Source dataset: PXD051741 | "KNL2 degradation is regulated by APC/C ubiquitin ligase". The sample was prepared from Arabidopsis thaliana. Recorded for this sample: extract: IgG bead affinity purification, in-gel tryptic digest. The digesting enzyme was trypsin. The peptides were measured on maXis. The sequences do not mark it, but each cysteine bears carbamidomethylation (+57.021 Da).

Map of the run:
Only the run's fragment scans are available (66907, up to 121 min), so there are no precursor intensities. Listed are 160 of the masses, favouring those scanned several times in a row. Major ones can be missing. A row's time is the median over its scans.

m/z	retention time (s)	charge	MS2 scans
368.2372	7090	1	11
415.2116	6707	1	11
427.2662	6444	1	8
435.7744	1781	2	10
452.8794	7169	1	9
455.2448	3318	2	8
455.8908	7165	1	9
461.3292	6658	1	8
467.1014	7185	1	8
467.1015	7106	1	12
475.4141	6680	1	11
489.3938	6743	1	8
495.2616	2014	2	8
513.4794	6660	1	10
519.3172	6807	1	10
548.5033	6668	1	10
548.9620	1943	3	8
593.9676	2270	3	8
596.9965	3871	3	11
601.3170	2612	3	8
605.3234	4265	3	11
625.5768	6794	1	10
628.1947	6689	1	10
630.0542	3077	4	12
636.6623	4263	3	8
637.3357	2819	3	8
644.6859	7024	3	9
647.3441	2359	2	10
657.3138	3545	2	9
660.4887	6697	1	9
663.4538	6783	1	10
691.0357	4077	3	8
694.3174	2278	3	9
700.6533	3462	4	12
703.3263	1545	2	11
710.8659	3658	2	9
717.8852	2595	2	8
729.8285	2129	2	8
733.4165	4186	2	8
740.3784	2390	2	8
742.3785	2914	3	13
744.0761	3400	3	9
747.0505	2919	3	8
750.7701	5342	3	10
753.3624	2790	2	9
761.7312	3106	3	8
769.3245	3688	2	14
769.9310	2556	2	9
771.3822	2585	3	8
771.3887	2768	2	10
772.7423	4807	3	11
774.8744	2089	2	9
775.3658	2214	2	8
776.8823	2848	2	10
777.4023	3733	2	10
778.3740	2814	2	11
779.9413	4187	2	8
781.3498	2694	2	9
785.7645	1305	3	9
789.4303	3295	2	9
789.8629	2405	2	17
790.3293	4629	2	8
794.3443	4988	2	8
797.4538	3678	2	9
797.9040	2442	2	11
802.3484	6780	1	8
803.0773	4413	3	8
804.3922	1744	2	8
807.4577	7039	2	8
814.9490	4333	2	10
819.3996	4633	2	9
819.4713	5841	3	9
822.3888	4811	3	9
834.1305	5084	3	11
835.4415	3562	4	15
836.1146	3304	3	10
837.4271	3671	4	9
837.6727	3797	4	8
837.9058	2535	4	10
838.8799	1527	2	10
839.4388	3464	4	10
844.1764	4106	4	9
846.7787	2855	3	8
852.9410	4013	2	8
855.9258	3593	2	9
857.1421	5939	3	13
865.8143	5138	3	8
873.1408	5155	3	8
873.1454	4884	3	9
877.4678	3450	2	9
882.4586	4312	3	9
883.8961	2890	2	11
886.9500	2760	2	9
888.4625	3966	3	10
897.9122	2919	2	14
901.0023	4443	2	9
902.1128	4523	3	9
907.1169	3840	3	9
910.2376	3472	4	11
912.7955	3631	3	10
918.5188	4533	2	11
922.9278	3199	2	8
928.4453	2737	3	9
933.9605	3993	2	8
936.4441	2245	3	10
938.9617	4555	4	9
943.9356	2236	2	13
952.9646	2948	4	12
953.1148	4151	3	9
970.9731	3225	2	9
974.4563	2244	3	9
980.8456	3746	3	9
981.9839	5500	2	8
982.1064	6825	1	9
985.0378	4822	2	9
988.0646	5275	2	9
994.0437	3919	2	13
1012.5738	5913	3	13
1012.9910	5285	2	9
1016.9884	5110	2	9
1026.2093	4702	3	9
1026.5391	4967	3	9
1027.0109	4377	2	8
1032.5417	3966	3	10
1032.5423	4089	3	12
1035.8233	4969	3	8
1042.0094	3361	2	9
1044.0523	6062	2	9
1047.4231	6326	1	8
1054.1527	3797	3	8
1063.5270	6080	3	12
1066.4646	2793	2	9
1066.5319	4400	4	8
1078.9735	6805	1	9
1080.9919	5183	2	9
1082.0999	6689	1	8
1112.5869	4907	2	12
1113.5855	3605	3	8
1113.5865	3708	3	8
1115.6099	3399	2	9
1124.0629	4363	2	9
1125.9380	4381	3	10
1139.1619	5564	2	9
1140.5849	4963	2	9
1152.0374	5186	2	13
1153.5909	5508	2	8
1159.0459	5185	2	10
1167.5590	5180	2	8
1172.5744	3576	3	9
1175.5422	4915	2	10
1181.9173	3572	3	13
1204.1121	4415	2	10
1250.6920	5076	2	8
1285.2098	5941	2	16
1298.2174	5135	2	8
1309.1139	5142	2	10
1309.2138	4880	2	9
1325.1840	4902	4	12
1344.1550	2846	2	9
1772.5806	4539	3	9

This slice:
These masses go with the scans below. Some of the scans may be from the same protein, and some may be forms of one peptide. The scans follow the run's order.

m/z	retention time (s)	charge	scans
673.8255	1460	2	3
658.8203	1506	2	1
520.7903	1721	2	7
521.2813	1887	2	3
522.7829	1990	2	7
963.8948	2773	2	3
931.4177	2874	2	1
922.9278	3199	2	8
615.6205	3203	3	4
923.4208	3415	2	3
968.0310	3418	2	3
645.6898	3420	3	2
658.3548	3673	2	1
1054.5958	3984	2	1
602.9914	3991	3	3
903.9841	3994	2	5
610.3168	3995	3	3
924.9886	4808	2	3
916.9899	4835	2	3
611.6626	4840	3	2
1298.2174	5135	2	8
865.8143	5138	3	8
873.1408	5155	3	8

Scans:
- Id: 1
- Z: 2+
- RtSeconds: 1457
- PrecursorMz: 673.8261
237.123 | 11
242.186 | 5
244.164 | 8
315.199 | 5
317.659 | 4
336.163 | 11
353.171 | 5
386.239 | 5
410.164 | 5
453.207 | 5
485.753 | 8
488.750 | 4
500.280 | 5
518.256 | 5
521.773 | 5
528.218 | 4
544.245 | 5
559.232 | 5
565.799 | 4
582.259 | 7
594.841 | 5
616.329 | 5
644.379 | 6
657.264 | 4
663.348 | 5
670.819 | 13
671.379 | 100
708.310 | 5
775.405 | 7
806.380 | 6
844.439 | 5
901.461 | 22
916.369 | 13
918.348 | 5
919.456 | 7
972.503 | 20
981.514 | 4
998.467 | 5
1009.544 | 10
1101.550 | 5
Candidate: SASEAGLDETAAPK
Certainty: 99%
Competing matches: -
Ion assignments:
244.164	y(2)
315.199	y(3)
386.239	y(4)
616.329	y(6)
844.439	y(8)
901.461	y(9)
972.503	y(10)
1101.550	y(11)

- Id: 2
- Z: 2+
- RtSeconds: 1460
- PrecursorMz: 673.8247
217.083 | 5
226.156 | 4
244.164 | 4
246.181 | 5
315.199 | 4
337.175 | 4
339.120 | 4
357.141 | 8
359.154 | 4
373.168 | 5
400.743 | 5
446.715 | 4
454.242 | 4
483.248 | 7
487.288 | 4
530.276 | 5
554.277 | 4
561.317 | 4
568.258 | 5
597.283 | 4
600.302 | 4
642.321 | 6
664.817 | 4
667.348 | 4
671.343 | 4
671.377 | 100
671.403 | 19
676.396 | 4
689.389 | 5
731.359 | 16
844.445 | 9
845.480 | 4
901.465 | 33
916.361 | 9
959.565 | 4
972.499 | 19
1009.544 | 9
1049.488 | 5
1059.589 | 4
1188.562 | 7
The same precursor as scan 1 and at about the same time. The peaks in common include that scan's y(2), y(3), y(8), y(9) and y(10).
Candidate: SASEAGLDETAAPK
Certainty: 99%
Competing matches: -
Ion assignments:
244.164	y(2)
315.199	y(3)
487.288	y(5)
731.359	y(7)
844.445	y(8)
901.465	y(9)
972.499	y(10)
1188.562	y(12)
226.156	y(2)-H2O
357.141	b(4)-H2O
664.817	p-H2O(2+)
359.154	internal ASEA

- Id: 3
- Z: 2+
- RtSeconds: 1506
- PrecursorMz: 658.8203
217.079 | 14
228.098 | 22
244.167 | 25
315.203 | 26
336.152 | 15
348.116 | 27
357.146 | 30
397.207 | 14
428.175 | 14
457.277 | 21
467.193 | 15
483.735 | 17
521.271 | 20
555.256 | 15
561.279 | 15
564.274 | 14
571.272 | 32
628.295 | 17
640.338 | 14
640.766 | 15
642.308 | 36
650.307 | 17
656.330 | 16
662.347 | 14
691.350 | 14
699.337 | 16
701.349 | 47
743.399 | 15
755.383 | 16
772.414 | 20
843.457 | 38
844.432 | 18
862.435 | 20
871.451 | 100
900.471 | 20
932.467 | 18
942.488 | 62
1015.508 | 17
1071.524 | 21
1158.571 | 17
Candidate: SASEAGLDEAAAPK
Certainty: 99%
Competing matches: -
Ion assignments:
244.167	y(2)
315.203	y(3)
457.277	y(5)
701.349	y(7)
871.451	y(9)
942.488	y(10)
1071.524	y(11)
1158.571	y(12)
571.272	y(12)-NH3(2+)
228.098	b(3)-H2O
357.146	b(4)-H2O
428.175	b(5)-H2O
650.307	p-NH3(2+)

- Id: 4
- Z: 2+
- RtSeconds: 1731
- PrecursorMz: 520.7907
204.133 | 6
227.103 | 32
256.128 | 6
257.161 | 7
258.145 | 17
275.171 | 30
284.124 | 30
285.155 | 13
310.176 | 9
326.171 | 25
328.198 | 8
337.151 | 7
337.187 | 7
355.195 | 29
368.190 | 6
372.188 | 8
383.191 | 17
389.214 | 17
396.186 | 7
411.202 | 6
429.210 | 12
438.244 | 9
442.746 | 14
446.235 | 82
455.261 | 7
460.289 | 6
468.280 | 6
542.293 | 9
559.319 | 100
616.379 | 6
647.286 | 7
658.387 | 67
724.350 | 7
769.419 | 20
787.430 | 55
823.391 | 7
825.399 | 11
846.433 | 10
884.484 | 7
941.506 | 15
Candidate: VGPEVLGNAGK
Certainty: 99%
Competing matches: -
Ion assignments:
204.133	y(2)
275.171	y(3)
389.214	y(4)
446.235	y(5)
559.319	y(6)
658.387	y(7)
787.430	y(8)
884.484	y(9)
442.746	y(9)(2+)
941.506	y(10)
383.191	b(4)
257.161	y(3)-H2O
258.145	y(3)-NH3
372.188	y(4)-NH3
429.210	y(5)-NH3
542.293	y(6)-NH3
769.419	y(8)-H2O
355.195	a(4)
227.103	internal PE
284.124	internal GPE
285.155	internal LGN
326.171	internal PEV

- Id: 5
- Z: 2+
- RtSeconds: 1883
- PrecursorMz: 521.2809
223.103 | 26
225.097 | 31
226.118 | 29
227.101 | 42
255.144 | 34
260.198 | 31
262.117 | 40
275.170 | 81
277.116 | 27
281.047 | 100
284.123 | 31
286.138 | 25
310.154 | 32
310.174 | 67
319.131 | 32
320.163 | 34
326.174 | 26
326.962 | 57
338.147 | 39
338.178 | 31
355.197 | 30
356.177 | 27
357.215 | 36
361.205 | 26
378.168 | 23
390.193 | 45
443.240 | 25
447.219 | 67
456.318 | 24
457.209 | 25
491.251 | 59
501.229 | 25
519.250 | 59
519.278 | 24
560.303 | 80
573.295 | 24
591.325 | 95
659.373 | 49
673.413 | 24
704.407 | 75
Against scan 4, the neutral mass is about 0.98 Da heavier. The peaks in common include scan 4's y(3). Shifted by that mass, divided by the ion's charge: that scan's y(4) to 390.193, y(5) to 447.219, y(6) to 560.303, y(7) to 659.373, y(9)(2+) to 443.240.
Candidate: VGPEVLGN[Deamidated]AGK
Certainty: 98%
Competing matches: -
Ion assignments:
275.170	y(3)
390.193	y(4)
447.219	y(5)
560.303	y(6)
659.373	y(7)
443.240	y(9)(2+)
284.123	internal GPE
286.138	internal LGN[Deamidated]

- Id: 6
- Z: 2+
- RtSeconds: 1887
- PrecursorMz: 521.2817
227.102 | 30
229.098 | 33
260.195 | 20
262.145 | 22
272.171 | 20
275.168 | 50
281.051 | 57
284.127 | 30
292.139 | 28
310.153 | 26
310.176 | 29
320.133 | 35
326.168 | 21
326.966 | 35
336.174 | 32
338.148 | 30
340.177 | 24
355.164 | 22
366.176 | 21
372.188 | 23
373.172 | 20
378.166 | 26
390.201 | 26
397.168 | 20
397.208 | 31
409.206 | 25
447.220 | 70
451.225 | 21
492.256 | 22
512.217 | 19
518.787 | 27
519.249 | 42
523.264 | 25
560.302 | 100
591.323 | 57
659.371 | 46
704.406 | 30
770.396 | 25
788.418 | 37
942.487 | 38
The same precursor as scan 5 and at about the same time. The peaks in common include scan 5's y(3), y(4), y(5), y(6) and y(7).
Candidate: VGPEVLGN[Deamidated]AGK
Certainty: 98%
Competing matches: -
Ion assignments:
275.168	y(3)
390.201	y(4)
447.220	y(5)
560.302	y(6)
659.371	y(7)
788.418	y(8)
942.487	y(10)
372.188	y(4)-H2O
373.172	y(4)-NH3
770.396	y(8)-H2O
326.168	internal PEV

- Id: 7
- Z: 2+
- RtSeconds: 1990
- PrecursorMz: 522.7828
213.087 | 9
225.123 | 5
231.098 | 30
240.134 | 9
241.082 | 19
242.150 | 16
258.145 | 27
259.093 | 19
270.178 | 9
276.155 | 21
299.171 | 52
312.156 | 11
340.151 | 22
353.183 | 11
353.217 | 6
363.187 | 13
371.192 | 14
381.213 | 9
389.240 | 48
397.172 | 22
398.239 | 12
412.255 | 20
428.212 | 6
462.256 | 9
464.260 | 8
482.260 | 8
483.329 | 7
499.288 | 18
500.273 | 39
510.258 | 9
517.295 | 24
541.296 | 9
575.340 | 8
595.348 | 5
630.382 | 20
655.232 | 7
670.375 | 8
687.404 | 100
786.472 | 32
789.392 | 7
Candidate: EEVGLQLEK
Certainty: 99%
Competing matches: -
Ion assignments:
276.155	y(2)
389.240	y(3)
517.295	y(4)
630.382	y(5)
687.404	y(6)
786.472	y(7)
259.093	b(2)
258.145	y(2)-H2O
499.288	y(4)-H2O
500.273	y(4)-NH3
670.375	y(6)-NH3
241.082	b(2)-H2O
340.151	b(3)-H2O
397.172	b(4)-H2O
510.258	b(5)-H2O
231.098	a(2)
242.150	internal LQ
299.171	internal GLQ
353.183	internal QLE-H2O
371.192	internal QLE
398.239	internal VGLQ
412.255	internal GLQL
Probably mixed in: SEGHEDYGLLVSEK/3 at m/z 521.58, with y(3) 363.187, y(4) 462.256, y(5) 575.340, b(6) 655.232

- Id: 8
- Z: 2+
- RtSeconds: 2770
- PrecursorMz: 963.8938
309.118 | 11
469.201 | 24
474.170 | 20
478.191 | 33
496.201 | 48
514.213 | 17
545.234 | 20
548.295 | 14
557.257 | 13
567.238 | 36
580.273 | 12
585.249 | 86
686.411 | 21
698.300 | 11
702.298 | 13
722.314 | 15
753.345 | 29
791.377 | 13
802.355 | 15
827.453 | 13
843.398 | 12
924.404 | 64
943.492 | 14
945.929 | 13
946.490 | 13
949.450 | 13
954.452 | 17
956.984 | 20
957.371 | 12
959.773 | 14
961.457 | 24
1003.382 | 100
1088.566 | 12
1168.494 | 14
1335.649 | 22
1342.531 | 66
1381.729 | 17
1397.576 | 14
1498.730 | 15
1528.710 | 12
Candidate: EPESAAPAGNPM[Oxidation]DNSGYGF
Certainty: 90%
Competing matches: -
Ion assignments:
1003.382	y(9)
1342.531	y(13)
514.213	b(5)
585.249	b(6)
753.345	b(8)
924.404	b(10)
1168.494	b(12)
1397.576	b(14)
496.201	b(5)-H2O
567.238	b(6)-H2O
557.257	a(6)

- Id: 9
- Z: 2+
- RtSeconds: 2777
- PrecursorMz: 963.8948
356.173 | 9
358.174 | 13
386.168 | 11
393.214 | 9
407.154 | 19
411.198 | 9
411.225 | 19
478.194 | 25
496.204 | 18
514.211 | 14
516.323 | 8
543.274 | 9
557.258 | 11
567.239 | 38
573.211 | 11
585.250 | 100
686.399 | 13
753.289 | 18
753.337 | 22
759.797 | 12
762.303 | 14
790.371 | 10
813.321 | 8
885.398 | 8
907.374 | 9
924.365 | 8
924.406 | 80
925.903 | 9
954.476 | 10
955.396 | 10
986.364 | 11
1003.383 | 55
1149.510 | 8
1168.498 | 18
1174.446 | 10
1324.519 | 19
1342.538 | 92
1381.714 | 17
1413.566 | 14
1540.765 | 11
Same precursor as scan 8 and at about the same time. Shared peaks include scan 8's b(5), b(6), b(8), b(10), b(12), y(9) and y(13).
Candidate: EPESAAPAGNPM[Oxidation]DNSGYGF
Certainty: 90%
Competing matches: -
Ion assignments:
386.168	y(3)
1003.383	y(9)
1174.446	y(11)
1342.538	y(13)
1413.566	y(14)
514.211	b(5)
585.250	b(6)
753.337	b(8)
924.406	b(10)
1168.498	b(12)
986.364	y(9)-NH3
1324.519	y(13)-H2O
496.204	b(5)-H2O
567.239	b(6)-H2O
907.374	b(10)-NH3
557.258	a(6)
955.396	p-NH3(2+)

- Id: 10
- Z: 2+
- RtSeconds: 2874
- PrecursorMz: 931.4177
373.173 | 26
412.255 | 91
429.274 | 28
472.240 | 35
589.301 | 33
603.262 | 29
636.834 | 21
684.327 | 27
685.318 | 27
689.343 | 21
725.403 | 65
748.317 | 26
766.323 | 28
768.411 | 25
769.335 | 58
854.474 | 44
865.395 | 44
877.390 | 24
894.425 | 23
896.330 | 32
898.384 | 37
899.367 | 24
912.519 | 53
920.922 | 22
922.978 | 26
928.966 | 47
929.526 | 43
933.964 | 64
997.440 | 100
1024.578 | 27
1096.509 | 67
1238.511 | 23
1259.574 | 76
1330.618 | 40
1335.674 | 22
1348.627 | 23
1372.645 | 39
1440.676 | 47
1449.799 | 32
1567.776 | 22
Candidate: SAEN[Deamidated]SLYVVEGM[Oxidation]QFDR
Certainty: 80%
Competing matches: -
Ion assignments:
769.335	y(6)
997.440	y(8)
1096.509	y(9)
1259.574	y(10)
1372.645	y(11)
603.262	b(6)
766.323	b(7)
865.395	b(8)
748.317	b(7)-H2O

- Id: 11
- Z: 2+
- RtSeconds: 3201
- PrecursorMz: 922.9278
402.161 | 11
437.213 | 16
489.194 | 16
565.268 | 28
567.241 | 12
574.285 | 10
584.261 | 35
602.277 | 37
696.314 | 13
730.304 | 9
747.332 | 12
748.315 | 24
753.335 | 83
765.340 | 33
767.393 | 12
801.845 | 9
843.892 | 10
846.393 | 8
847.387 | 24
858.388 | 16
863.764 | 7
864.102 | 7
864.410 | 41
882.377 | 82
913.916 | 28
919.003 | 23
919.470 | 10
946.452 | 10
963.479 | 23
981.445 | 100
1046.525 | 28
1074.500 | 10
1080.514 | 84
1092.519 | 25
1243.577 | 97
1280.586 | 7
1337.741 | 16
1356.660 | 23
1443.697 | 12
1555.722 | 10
Candidate: SAENSLYVVEGMQFDR
Certainty: 99%
Competing matches: -
Ion assignments:
437.213	y(3)
565.268	y(4)
696.314	y(5)
753.335	y(6)
882.377	y(7)
981.445	y(8)
1080.514	y(9)
1243.577	y(10)
1356.660	y(11)
1443.697	y(12)
843.892	y(14)(2+)
402.161	b(4)
489.194	b(5)
602.277	b(6)
765.340	b(7)
864.410	b(8)
963.479	b(9)
1092.519	b(10)
1280.586	b(12)
1555.722	b(14)
747.332	b(7)-H2O
748.315	b(7)-NH3
846.393	b(8)-H2O
847.387	b(8)-NH3
946.452	b(9)-NH3
1074.500	b(10)-H2O
574.285	a(6)
913.916	p-H2O(2+)

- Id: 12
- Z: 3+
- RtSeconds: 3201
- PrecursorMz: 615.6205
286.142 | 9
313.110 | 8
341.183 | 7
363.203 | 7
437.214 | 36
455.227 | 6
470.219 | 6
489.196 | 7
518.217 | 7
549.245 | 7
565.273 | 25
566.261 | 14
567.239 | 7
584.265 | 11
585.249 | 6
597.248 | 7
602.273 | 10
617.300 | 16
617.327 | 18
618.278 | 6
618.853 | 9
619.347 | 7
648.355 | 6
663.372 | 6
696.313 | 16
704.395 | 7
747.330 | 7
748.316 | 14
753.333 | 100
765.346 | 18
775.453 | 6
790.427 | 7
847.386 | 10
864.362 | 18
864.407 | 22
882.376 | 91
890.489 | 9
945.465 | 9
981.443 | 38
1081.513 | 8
The same neutral mass as scan 11, in a different charge state and at about the same time. Recurring here: that scan's b(7), b(8), y(3), y(4), y(5), y(6), y(7) and y(8).
Candidate: SAENSLYVVEGMQFDR
Certainty: 99%
Competing matches: -
Ion assignments:
437.214	y(3)
565.273	y(4)
696.313	y(5)
753.333	y(6)
882.376	y(7)
981.443	y(8)
489.196	b(5)
602.273	b(6)
765.346	b(7)
864.407	b(8)
864.362	y(7)-H2O
584.265	b(6)-H2O
585.249	b(6)-NH3
747.330	b(7)-H2O
748.316	b(7)-NH3
847.386	b(8)-NH3
945.465	b(9)-H2O
286.142	internal VEG

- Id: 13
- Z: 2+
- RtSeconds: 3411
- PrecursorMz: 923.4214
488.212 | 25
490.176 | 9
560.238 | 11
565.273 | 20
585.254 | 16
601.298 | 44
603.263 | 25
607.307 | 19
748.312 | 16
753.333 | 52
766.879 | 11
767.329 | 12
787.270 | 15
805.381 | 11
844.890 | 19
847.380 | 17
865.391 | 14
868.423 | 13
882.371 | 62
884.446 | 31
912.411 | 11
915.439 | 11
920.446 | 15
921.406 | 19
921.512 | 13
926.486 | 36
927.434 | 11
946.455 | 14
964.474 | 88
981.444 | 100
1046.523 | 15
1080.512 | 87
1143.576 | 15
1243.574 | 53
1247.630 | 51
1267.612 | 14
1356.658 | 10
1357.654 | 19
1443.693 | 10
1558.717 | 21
Relative to scan 11, the neutral mass is about 0.99 Da heavier. Shared peaks include that scan's y(4), y(6), y(7), y(8), y(9), y(10), y(11) and y(12). Moved by the same mass: that scan's b(5) to 490.176, b(6) to 603.263, b(8) to 865.391.
Candidate: SAEN[Deamidated]SLYVVEGMQFDR
Certainty: 98%
Competing matches: -
Ion assignments:
565.273	y(4)
753.333	y(6)
882.371	y(7)
981.444	y(8)
1080.512	y(9)
1243.574	y(10)
1356.658	y(11)
1443.693	y(12)
1558.717	y(13)
490.176	b(5)
603.263	b(6)
865.391	b(8)
585.254	b(6)-H2O
748.312	b(7)-H2O
847.380	b(8)-H2O
946.455	b(9)-H2O

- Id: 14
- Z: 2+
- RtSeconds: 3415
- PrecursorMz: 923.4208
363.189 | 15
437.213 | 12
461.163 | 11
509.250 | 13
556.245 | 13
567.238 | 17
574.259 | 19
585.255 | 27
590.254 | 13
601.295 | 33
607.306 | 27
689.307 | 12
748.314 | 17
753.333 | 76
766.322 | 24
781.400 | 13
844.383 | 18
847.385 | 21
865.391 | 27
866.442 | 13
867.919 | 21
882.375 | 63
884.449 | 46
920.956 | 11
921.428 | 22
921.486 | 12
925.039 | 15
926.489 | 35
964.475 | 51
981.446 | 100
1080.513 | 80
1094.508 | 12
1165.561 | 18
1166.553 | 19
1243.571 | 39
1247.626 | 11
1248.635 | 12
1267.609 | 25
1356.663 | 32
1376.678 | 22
Same precursor as scan 13 and at about the same time. The peaks in common include scan 13's b(8), y(6), y(7), y(8), y(9), y(10) and y(11).
Candidate: SAEN[Deamidated]SLYVVEGMQFDR
Certainty: 95%
Competing matches: -
Ion assignments:
437.213	y(3)
753.333	y(6)
882.375	y(7)
981.446	y(8)
1080.513	y(9)
1243.571	y(10)
1356.663	y(11)
844.383	y(14)(2+)
766.322	b(7)
865.391	b(8)
585.255	b(6)-H2O
748.314	b(7)-H2O
847.385	b(8)-H2O

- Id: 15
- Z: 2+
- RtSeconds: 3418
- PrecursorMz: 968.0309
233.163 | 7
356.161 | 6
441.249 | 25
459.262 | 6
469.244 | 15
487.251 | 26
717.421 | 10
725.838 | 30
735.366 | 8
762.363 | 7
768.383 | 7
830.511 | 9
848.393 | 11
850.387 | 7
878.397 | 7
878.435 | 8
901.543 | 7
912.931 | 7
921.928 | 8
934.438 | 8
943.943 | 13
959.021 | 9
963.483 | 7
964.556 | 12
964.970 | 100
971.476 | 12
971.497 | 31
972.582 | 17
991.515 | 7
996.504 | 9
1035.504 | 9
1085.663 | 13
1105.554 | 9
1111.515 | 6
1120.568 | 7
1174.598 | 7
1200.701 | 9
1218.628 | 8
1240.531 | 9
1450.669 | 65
Candidate: KSQYLDDIAALTGATVIR
Certainty: 90%
Competing matches: -
Ion assignments:
717.421	y(7)
830.511	y(8)
901.543	y(9)
972.582	y(10)
1085.663	y(11)
1200.701	y(12)
735.366	b(6)
850.387	b(7)
963.483	b(8)
1105.554	b(10)
1218.628	b(11)
959.021	p-H2O(2+)

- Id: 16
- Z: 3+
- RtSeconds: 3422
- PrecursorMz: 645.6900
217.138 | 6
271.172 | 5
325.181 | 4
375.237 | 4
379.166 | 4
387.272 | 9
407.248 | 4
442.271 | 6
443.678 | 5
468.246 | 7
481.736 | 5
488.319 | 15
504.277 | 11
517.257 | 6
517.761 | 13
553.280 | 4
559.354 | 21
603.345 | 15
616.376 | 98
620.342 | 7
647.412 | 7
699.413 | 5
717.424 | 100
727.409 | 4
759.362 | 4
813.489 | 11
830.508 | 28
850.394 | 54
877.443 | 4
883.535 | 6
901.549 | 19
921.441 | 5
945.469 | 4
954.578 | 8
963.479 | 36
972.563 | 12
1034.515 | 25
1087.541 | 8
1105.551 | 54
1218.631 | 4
The same neutral mass as scan 15, at another charge and at about the same time. Recurring here: scan 15's b(7), b(8), b(10), b(11), y(7), y(8) and y(9).
Candidate: KSQYLDDIAALTGATVIR
Certainty: 99%
Competing matches: -
Ion assignments:
387.272	y(3)
488.319	y(4)
559.354	y(5)
616.376	y(6)
717.424	y(7)
830.508	y(8)
901.549	y(9)
620.342	b(5)
850.394	b(7)
963.479	b(8)
1034.515	b(9)
517.761	b(9)(2+)
1105.551	b(10)
553.280	b(10)(2+)
1218.631	b(11)
699.413	y(7)-H2O
813.489	y(8)-NH3
407.248	y(8)-NH3(2+)
883.535	y(9)-H2O
442.271	y(9)-H2O(2+)
954.578	y(10)-H2O
945.469	b(8)-H2O
1087.541	b(10)-H2O

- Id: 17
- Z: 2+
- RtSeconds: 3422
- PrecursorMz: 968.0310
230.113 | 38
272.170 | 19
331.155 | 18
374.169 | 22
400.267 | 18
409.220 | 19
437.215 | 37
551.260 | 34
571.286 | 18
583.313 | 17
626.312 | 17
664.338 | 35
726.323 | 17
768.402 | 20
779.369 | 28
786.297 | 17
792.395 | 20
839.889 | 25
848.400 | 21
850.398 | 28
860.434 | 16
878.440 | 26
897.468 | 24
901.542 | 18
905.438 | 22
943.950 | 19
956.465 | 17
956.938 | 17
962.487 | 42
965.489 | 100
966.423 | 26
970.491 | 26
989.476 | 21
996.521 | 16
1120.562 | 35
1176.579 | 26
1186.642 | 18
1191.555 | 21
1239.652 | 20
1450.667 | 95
Candidate: KSQYLDDIAALTGATVIR
Certainty: 60%
Competing matches: -
Ion assignments:
901.542	y(9)
850.398	b(7)

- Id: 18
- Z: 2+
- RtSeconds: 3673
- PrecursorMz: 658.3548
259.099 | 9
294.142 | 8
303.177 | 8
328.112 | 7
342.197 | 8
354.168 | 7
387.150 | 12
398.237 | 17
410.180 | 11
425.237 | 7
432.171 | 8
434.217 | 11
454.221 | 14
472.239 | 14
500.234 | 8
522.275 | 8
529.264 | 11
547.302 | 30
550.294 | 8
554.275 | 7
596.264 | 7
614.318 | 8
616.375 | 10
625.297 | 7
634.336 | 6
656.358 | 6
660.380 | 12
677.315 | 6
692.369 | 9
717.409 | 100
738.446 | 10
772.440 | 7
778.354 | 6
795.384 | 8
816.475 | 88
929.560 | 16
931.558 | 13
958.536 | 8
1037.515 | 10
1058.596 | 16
Candidate: GAEEIVGILMQR
Certainty: 99%
Competing matches: -
Ion assignments:
303.177	y(2)
434.217	y(3)
547.302	y(4)
660.380	y(5)
717.409	y(6)
816.475	y(7)
929.560	y(8)
1058.596	y(9)
387.150	b(4)
500.234	b(5)
472.239	a(5)

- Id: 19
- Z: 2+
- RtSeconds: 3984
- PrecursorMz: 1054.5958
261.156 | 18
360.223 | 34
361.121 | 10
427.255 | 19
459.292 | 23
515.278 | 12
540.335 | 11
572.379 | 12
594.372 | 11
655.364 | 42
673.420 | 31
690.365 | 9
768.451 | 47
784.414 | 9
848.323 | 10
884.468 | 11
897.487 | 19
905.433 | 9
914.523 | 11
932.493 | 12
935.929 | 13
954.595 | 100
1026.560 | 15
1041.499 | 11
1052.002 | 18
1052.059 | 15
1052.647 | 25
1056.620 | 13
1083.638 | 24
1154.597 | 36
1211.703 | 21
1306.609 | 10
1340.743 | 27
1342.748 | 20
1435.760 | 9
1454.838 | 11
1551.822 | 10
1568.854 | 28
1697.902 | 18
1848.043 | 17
Candidate: LIIAEDIEQEPLATLVVNK
Certainty: 50%
Competing matches: LILAEDIEQEPLATLVVNK (confidence 50%)
The sequence fits with Ile and with Leu.
Ion assignments under the best match:
261.156	y(2)
360.223	y(3)
459.292	y(4)
572.379	y(5)
673.420	y(6)
954.595	y(9)
1083.638	y(10)
1211.703	y(11)
1340.743	y(12)
1568.854	y(14)
1697.902	y(15)
540.335	b(5)
655.364	b(6)
768.451	b(7)
897.487	b(8)
1154.597	b(10)
1435.760	b(13)
1848.043	b(17)
1551.822	y(14)-NH3
932.493	y(17)-H2O(2+)
427.255	internal IIAE

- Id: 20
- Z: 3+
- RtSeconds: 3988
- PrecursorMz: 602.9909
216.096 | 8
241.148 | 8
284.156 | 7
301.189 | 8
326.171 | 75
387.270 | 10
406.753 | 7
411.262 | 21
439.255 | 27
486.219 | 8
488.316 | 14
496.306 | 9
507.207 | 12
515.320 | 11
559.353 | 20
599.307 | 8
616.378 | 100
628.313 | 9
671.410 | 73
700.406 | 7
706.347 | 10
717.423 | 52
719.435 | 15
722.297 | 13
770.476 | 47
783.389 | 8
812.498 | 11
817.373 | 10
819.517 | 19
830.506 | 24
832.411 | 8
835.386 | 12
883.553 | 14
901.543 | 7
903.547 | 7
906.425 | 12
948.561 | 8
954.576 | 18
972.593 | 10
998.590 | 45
Relative to scan 15, the neutral mass is about 128.10 Da lighter. Shared peaks include that scan's y(7), y(8), y(9) and y(10). Shifted by that mass: that scan's b(7) to 722.297 (b(6) here), b(8) to 835.386 (b(7) here).
Candidate: SQYLDDIAALTGATVIR
Certainty: 99%
Competing matches: -
Ion assignments:
387.270	y(3)
488.316	y(4)
559.353	y(5)
616.378	y(6)
717.423	y(7)
830.506	y(8)
901.543	y(9)
972.593	y(10)
216.096	b(2)
722.297	b(6)
835.386	b(7)
906.425	b(8)
812.498	y(8)-H2O
406.753	y(8)-H2O(2+)
954.576	y(10)-H2O
817.373	b(7)-H2O
507.207	internal YLDD

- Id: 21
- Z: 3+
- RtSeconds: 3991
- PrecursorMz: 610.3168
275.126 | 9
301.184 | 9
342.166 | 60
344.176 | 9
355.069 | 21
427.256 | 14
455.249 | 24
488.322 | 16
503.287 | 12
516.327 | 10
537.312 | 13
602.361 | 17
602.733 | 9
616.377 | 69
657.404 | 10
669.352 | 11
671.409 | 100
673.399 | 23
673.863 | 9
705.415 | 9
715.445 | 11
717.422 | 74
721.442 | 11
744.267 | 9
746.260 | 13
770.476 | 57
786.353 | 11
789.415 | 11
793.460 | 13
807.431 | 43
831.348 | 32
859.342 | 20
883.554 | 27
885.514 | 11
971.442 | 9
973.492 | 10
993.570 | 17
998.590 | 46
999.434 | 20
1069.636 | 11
Candidate: SQYLDDIAALTGATVIR with a sodium ion in place of a proton (+21.982 Da) (unlocalised)
Certainty: 40%
Competing matches: -
Ion assignments:
488.322	y(4)
616.377	y(6)
717.422	y(7)
669.352	y(13)(2+)
807.431	y(15)(2+)
744.267	b(6)
999.434	b(9)
971.442	a(9)

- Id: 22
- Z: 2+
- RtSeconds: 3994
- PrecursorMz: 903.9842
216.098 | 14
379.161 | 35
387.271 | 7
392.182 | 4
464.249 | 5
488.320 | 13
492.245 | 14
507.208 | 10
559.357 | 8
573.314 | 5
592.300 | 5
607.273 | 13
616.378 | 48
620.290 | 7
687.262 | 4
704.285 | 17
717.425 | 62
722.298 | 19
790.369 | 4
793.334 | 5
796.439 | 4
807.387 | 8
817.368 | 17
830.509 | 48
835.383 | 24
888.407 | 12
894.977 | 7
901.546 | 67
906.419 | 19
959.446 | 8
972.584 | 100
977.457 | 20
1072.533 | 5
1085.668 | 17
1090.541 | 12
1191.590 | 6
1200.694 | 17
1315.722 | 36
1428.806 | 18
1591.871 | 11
The same neutral mass as scan 20, at another charge and at about the same time. Recurring here: scan 20's y(3), y(4), y(5), y(6), y(7), y(8), y(9) and y(10).
Candidate: SQYLDDIAALTGATVIR
Certainty: 99%
Competing matches: -
Ion assignments:
387.271	y(3)
488.320	y(4)
559.357	y(5)
616.378	y(6)
717.425	y(7)
830.509	y(8)
901.546	y(9)
972.584	y(10)
1085.668	y(11)
1200.694	y(12)
1315.722	y(13)
1428.806	y(14)
1591.871	y(15)
796.439	y(15)(2+)
216.098	b(2)
379.161	b(3)
492.245	b(4)
607.273	b(5)
722.298	b(6)
835.383	b(7)
906.419	b(8)
977.457	b(9)
1090.541	b(10)
1191.590	b(11)
704.285	b(6)-H2O
817.368	b(7)-H2O
888.407	b(8)-H2O
959.446	b(9)-H2O
1072.533	b(10)-H2O
464.249	a(4)
807.387	a(7)
894.977	p-H2O(2+)
392.182	internal YLD
507.208	internal YLDD

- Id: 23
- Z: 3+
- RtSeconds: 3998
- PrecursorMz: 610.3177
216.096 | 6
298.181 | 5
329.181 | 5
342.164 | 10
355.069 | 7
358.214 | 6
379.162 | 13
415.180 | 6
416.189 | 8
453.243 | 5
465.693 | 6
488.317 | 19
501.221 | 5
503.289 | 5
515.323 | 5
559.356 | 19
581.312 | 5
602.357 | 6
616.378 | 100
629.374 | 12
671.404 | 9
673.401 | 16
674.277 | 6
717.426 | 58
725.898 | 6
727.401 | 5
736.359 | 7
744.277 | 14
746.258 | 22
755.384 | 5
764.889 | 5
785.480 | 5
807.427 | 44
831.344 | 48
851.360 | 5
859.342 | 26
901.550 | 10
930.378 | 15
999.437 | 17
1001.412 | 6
Against scan 22, this peptide measures about 21.98 Da heavier. Shared peaks include scan 22's b(2), b(3), y(4), y(5), y(6), y(7) and y(9). Moved by the same mass, divided by the ion's charge: scan 22's b(6) to 744.277, b(9) to 999.437, y(15)(2+) to 807.427.
Candidate: SQYLDDIAALTGATVIR with a sodium ion in place of a proton (+21.982 Da); the site is not settled
Certainty: 90%
Competing matches: -
Ion assignments:
488.317	y(4)
559.356	y(5)
616.378	y(6)
717.426	y(7)
901.550	y(9)
725.898	y(14)(2+)
807.427	y(15)(2+)
216.096	b(2)
379.162	b(3)
744.277	b(6)
999.437	b(9)
329.181	internal GATV

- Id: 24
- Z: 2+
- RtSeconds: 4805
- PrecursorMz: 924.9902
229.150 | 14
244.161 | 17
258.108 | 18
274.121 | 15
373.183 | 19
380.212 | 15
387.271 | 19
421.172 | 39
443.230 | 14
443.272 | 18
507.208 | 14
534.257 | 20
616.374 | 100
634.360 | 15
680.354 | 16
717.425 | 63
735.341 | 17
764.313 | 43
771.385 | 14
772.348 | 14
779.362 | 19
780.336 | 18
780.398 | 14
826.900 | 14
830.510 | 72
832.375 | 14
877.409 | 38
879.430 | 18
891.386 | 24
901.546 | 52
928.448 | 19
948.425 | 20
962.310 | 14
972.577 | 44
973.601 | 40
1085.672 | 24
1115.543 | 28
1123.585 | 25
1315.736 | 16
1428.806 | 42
Against scan 22, this peptide measures about 42.01 Da heavier. The peaks in common include scan 22's y(6), y(7), y(8), y(9), y(10), y(11), y(13) and y(14). Moved by the same mass: scan 22's b(2) to 258.108, b(3) to 421.172, b(4) to 534.257, b(6) to 764.313, b(8) to 948.425.
Candidate: [Acetyl]-SQYLDDIAALTGATVIR
Certainty: 90%
Competing matches: -
Ion assignments:
387.271	y(3)
616.374	y(6)
717.425	y(7)
830.510	y(8)
901.546	y(9)
972.577	y(10)
1085.672	y(11)
1315.736	y(13)
1428.806	y(14)
258.108	b(2)
421.172	b(3)
534.257	b(4)
764.313	b(6)
948.425	b(8)
507.208	internal YLDD

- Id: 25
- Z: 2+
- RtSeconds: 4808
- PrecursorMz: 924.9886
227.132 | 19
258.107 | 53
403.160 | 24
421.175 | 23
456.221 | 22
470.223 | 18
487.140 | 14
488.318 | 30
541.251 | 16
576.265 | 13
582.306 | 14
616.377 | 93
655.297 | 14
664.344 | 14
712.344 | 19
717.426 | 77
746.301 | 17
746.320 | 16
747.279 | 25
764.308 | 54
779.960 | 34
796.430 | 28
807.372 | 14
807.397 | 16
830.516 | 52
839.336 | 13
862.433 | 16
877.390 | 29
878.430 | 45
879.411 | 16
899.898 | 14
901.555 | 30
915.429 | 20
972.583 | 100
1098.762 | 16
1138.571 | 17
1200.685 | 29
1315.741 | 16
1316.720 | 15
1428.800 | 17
Same precursor as scan 24 and at about the same time. The peaks in common include that scan's b(6), y(6), y(7), y(8), y(9), y(10), y(13) and y(14).
Candidate: [Acetyl]-SQYLDDIAALTGATVIR
Certainty: 75%
Competing matches: -
Ion assignments:
488.318	y(4)
616.377	y(6)
717.426	y(7)
830.516	y(8)
901.555	y(9)
972.583	y(10)
1200.685	y(12)
1315.741	y(13)
1428.800	y(14)
796.430	y(15)(2+)
258.107	b(2)
421.175	b(3)
764.308	b(6)
877.390	b(7)
403.160	b(3)-H2O
746.301	b(6)-H2O
747.279	b(6)-NH3

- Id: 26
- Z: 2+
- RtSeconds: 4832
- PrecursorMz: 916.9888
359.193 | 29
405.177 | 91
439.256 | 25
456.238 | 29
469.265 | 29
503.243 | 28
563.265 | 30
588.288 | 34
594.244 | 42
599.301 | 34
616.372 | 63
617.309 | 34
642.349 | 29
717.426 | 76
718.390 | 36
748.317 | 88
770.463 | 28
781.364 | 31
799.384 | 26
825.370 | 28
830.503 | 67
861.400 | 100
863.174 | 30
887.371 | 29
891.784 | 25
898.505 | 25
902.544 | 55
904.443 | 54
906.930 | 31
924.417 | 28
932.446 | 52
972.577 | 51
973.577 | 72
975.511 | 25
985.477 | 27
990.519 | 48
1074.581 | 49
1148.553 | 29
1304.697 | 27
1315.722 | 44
Against scan 22, the neutral mass is about 26.01 Da heavier. Recurring here: that scan's y(6), y(7), y(8), y(10) and y(13). Moved by the same mass: scan 22's b(3) to 405.177, b(6) to 748.317, b(7) to 861.400, b(8) to 932.446.
Candidate: [Delta:H(2)C(2)]-SQYLDDIAALTGATVIR
Certainty: 90%
Competing matches: -
Ion assignments:
616.372	y(6)
717.426	y(7)
830.503	y(8)
972.577	y(10)
1315.722	y(13)
405.177	b(3)
748.317	b(6)
861.400	b(7)
932.446	b(8)
904.443	a(8)

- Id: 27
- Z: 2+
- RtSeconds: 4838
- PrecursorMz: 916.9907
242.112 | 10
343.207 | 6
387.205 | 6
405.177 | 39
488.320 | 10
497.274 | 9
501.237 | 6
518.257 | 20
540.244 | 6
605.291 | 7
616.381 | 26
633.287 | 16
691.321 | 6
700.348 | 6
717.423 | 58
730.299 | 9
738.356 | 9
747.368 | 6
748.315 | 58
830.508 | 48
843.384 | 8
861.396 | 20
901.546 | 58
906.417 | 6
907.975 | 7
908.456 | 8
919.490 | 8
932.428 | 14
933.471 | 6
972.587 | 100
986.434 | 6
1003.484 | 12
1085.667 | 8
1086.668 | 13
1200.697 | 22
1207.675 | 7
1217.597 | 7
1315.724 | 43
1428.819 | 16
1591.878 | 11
The same precursor as scan 26 and at about the same time. Shared peaks include scan 26's b(6), b(7), b(8), y(6), y(7), y(8), y(10) and y(13).
Candidate: [Delta:H(2)C(2)]-SQYLDDIAALTGATVIR
Certainty: 90%
Competing matches: -
Ion assignments:
488.320	y(4)
616.381	y(6)
717.423	y(7)
830.508	y(8)
901.546	y(9)
972.587	y(10)
1085.667	y(11)
1200.697	y(12)
1315.724	y(13)
1428.819	y(14)
1591.878	y(15)
242.112	b(2)
405.177	b(3)
518.257	b(4)
633.287	b(5)
748.315	b(6)
861.396	b(7)
932.428	b(8)
1003.484	b(9)
1217.597	b(11)
501.237	b(4)-NH3
730.299	b(6)-H2O
843.384	b(7)-H2O
986.434	b(9)-NH3
605.291	a(5)
907.975	p-H2O(2+)

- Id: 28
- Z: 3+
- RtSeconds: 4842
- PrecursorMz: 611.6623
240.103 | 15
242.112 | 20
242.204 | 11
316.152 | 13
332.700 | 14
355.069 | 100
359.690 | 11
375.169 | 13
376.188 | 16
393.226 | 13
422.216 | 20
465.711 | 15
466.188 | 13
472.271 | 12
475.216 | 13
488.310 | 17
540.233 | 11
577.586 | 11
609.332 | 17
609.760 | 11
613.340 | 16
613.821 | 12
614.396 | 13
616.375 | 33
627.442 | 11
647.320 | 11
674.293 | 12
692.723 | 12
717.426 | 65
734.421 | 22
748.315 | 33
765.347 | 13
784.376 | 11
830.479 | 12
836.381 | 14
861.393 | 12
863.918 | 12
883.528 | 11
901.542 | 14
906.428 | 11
Candidate: [Delta:H(2)C(2)]-SQYLDDIAALTGATVIR
Certainty: 35%
Competing matches: -
Ion assignments:
488.310	y(4)
616.375	y(6)
717.426	y(7)
901.542	y(9)
242.112	b(2)
748.315	b(6)
861.393	b(7)
883.528	y(9)-H2O

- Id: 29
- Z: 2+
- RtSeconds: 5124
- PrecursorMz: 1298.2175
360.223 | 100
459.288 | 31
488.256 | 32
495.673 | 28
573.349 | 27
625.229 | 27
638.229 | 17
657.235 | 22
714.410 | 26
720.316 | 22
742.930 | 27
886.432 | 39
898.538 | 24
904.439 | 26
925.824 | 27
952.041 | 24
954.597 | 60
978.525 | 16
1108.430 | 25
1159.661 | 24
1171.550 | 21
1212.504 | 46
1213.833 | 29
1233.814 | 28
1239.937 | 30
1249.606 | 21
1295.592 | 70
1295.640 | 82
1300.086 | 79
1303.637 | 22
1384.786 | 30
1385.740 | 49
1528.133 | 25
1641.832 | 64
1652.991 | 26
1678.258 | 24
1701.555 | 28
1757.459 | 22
Candidate: GGYPLLIIAEDIEQEPLATLVVNK
Certainty: 45%
Competing matches: GGYPLLILAEDIEQEPLATLVVNK (confidence 45%)
The sequence fits with Ile and with Leu.
Ion assignments under the best match:
360.223	y(3)
459.288	y(4)
954.597	y(9)
1159.661	y(21)(2+)
714.410	b(7)
898.538	b(9)
1641.832	b(15)

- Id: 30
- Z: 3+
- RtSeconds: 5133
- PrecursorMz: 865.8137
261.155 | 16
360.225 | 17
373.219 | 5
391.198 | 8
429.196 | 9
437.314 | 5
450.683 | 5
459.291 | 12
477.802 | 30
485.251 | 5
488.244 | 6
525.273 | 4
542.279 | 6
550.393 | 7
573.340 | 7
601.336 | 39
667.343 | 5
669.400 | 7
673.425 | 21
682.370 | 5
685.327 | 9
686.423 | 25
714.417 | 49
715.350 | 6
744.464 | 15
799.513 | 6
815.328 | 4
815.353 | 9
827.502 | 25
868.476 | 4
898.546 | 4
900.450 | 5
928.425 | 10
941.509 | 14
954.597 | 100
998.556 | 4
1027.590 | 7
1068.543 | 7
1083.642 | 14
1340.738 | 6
Candidate: GGYPLLIIAEDIEQEPLATLVVNK
Certainty: 50%
Competing matches: GGYPLLILAEDIEQEPLATLVVNK (confidence 50%)
The sequence fits with Ile and with Leu.
Ion assignments under the best match:
261.155	y(2)
360.225	y(3)
459.291	y(4)
673.425	y(6)
744.464	y(7)
954.597	y(9)
477.802	y(9)(2+)
1083.642	y(10)
1340.738	y(12)
941.509	y(17)(2+)
488.244	b(5)
601.336	b(6)
714.417	b(7)
827.502	b(8)
898.546	b(9)
1027.590	b(10)
573.340	a(6)
686.423	a(7)
429.196	internal IAED
437.314	internal PLLI
550.393	internal PLLII

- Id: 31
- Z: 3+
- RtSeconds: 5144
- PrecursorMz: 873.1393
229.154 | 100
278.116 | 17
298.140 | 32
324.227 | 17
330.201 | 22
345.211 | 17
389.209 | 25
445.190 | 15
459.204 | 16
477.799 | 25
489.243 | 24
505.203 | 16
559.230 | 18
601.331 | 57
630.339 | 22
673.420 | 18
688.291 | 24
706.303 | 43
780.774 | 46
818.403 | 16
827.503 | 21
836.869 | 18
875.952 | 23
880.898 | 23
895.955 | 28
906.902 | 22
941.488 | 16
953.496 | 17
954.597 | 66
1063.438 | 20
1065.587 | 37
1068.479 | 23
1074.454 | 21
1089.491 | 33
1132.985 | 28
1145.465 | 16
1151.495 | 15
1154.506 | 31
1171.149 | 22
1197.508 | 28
Candidate: GGYPLLIIAEDIEQEPLATLVVNK with a sodium ion in place of a proton (+21.982 Da) (unlocalised)
Certainty: 20%
Competing matches: GGYPLLILAEDIEQEPLATLVVNK + a sodium ion in place of a proton (+21.982 Da) (site open) (confidence 20%)
The sequence fits with Ile and with Leu.
Ion assignments under the best match:
673.420	y(6)
954.597	y(9)
477.799	y(9)(2+)
895.955	y(16)(2+)
1065.587	y(19)(2+)
780.774	y(21)(3+)
278.116	b(3)
601.331	b(6)
827.503	b(8)
324.227	internal PLL

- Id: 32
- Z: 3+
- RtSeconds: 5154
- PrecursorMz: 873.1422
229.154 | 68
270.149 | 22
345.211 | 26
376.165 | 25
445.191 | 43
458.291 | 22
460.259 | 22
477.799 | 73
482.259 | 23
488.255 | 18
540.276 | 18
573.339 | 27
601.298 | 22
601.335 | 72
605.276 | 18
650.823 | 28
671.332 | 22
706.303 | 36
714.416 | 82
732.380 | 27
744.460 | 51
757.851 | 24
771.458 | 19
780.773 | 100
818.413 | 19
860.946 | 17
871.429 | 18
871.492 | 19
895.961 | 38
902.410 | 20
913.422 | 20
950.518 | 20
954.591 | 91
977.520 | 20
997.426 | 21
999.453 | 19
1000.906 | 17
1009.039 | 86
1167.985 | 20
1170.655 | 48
Candidate: GGYPLLIIAEDIEQEPLATLVVNK and a sodium ion in place of a proton (+21.982 Da), position not fixed by the fragments
Certainty: 20%
Competing matches: GGYPLLILAEDIEQEPLATLVVNK with a sodium ion in place of a proton (+21.982 Da) (unlocalised) (confidence 20%)
The sequence fits with Ile and with Leu.
Ion assignments under the best match:
744.460	y(7)
954.591	y(9)
477.799	y(9)(2+)
895.961	y(16)(2+)
1009.039	y(18)(2+)
1170.655	y(21)(2+)
780.773	y(21)(3+)
488.255	b(5)
601.335	b(6)
714.416	b(7)
573.339	a(6)

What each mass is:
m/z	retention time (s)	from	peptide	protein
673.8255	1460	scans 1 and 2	SASEAGLDETAAPK	a variant or close relative of ASY2
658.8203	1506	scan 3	SASEAGLDEAAAPK	ASY2
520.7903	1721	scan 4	VGPEVLGNAGK	CPN60B3
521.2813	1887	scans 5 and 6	VGPEVLGN[Deamidated]AGK	CPN60B3
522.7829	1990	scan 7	EEVGLQLEK	CPN60B3
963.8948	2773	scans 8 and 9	EPESAAPAGNPM[Oxidation]DNSGYGF	CPN60B3
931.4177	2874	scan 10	SAEN[Deamidated]SLYVVEGM[Oxidation]QFDR (uncertain)	CPN60B3, if the peptide is right
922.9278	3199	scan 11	SAENSLYVVEGMQFDR	CPN60B3
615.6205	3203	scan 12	SAENSLYVVEGMQFDR	CPN60B3
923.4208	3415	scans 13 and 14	SAEN[Deamidated]SLYVVEGMQFDR	CPN60B3
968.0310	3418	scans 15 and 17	KSQYLDDIAALTGATVIR	CPN60B3
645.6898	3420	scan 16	KSQYLDDIAALTGATVIR	CPN60B3
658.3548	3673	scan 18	GAEEIVGILMQR	ASY2
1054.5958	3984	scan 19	LIIAEDIEQEPLATLVVNK (I or L uncertain)	CPN60B3
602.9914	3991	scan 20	SQYLDDIAALTGATVIR	CPN60B3
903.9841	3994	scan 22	SQYLDDIAALTGATVIR	CPN60B3
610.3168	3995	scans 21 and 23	SQYLDDIAALTGATVIR with a sodium ion in place of a proton (+21.982 Da) (unlocalised)	CPN60B3
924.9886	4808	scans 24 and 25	[Acetyl]-SQYLDDIAALTGATVIR	CPN60B3
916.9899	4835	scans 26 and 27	[Delta:H(2)C(2)]-SQYLDDIAALTGATVIR	CPN60B3
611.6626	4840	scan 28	[Delta:H(2)C(2)]-SQYLDDIAALTGATVIR (only a guess)	CPN60B3, if the peptide is right
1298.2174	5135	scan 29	GGYPLLIIAEDIEQEPLATLVVNK (I or L uncertain)	CPN60B3
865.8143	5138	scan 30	GGYPLLIIAEDIEQEPLATLVVNK (I or L uncertain)	CPN60B3
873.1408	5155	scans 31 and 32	GGYPLLIIAEDIEQEPLATLVVNK, carrying a sodium ion in place of a proton (+21.982 Da) at an undetermined site (only a guess)	CPN60B3, if the peptide is right

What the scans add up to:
- Scans 1, 2, 3 and 18: 3 peptides of Meiosis-specific protein ASY2 (ASY2, F4JTJ9) or of its close relatives.
- Scans 4, 5, 6, 7, 8, 9, 11, 12, 13, 14, 15, 16, 19, 20, 22, 23, 24, 26, 27, 29 and 30: 8 peptides of Chaperonin 60 subunit beta 3, chloroplastic (CPN60B3, C0Z361). These scans cover residues 232-247, 293-316, 335-372 and 579-597 of its 597 residues. Scans 10, 17, 21, 25, 28, 31 and 32 may belong here too.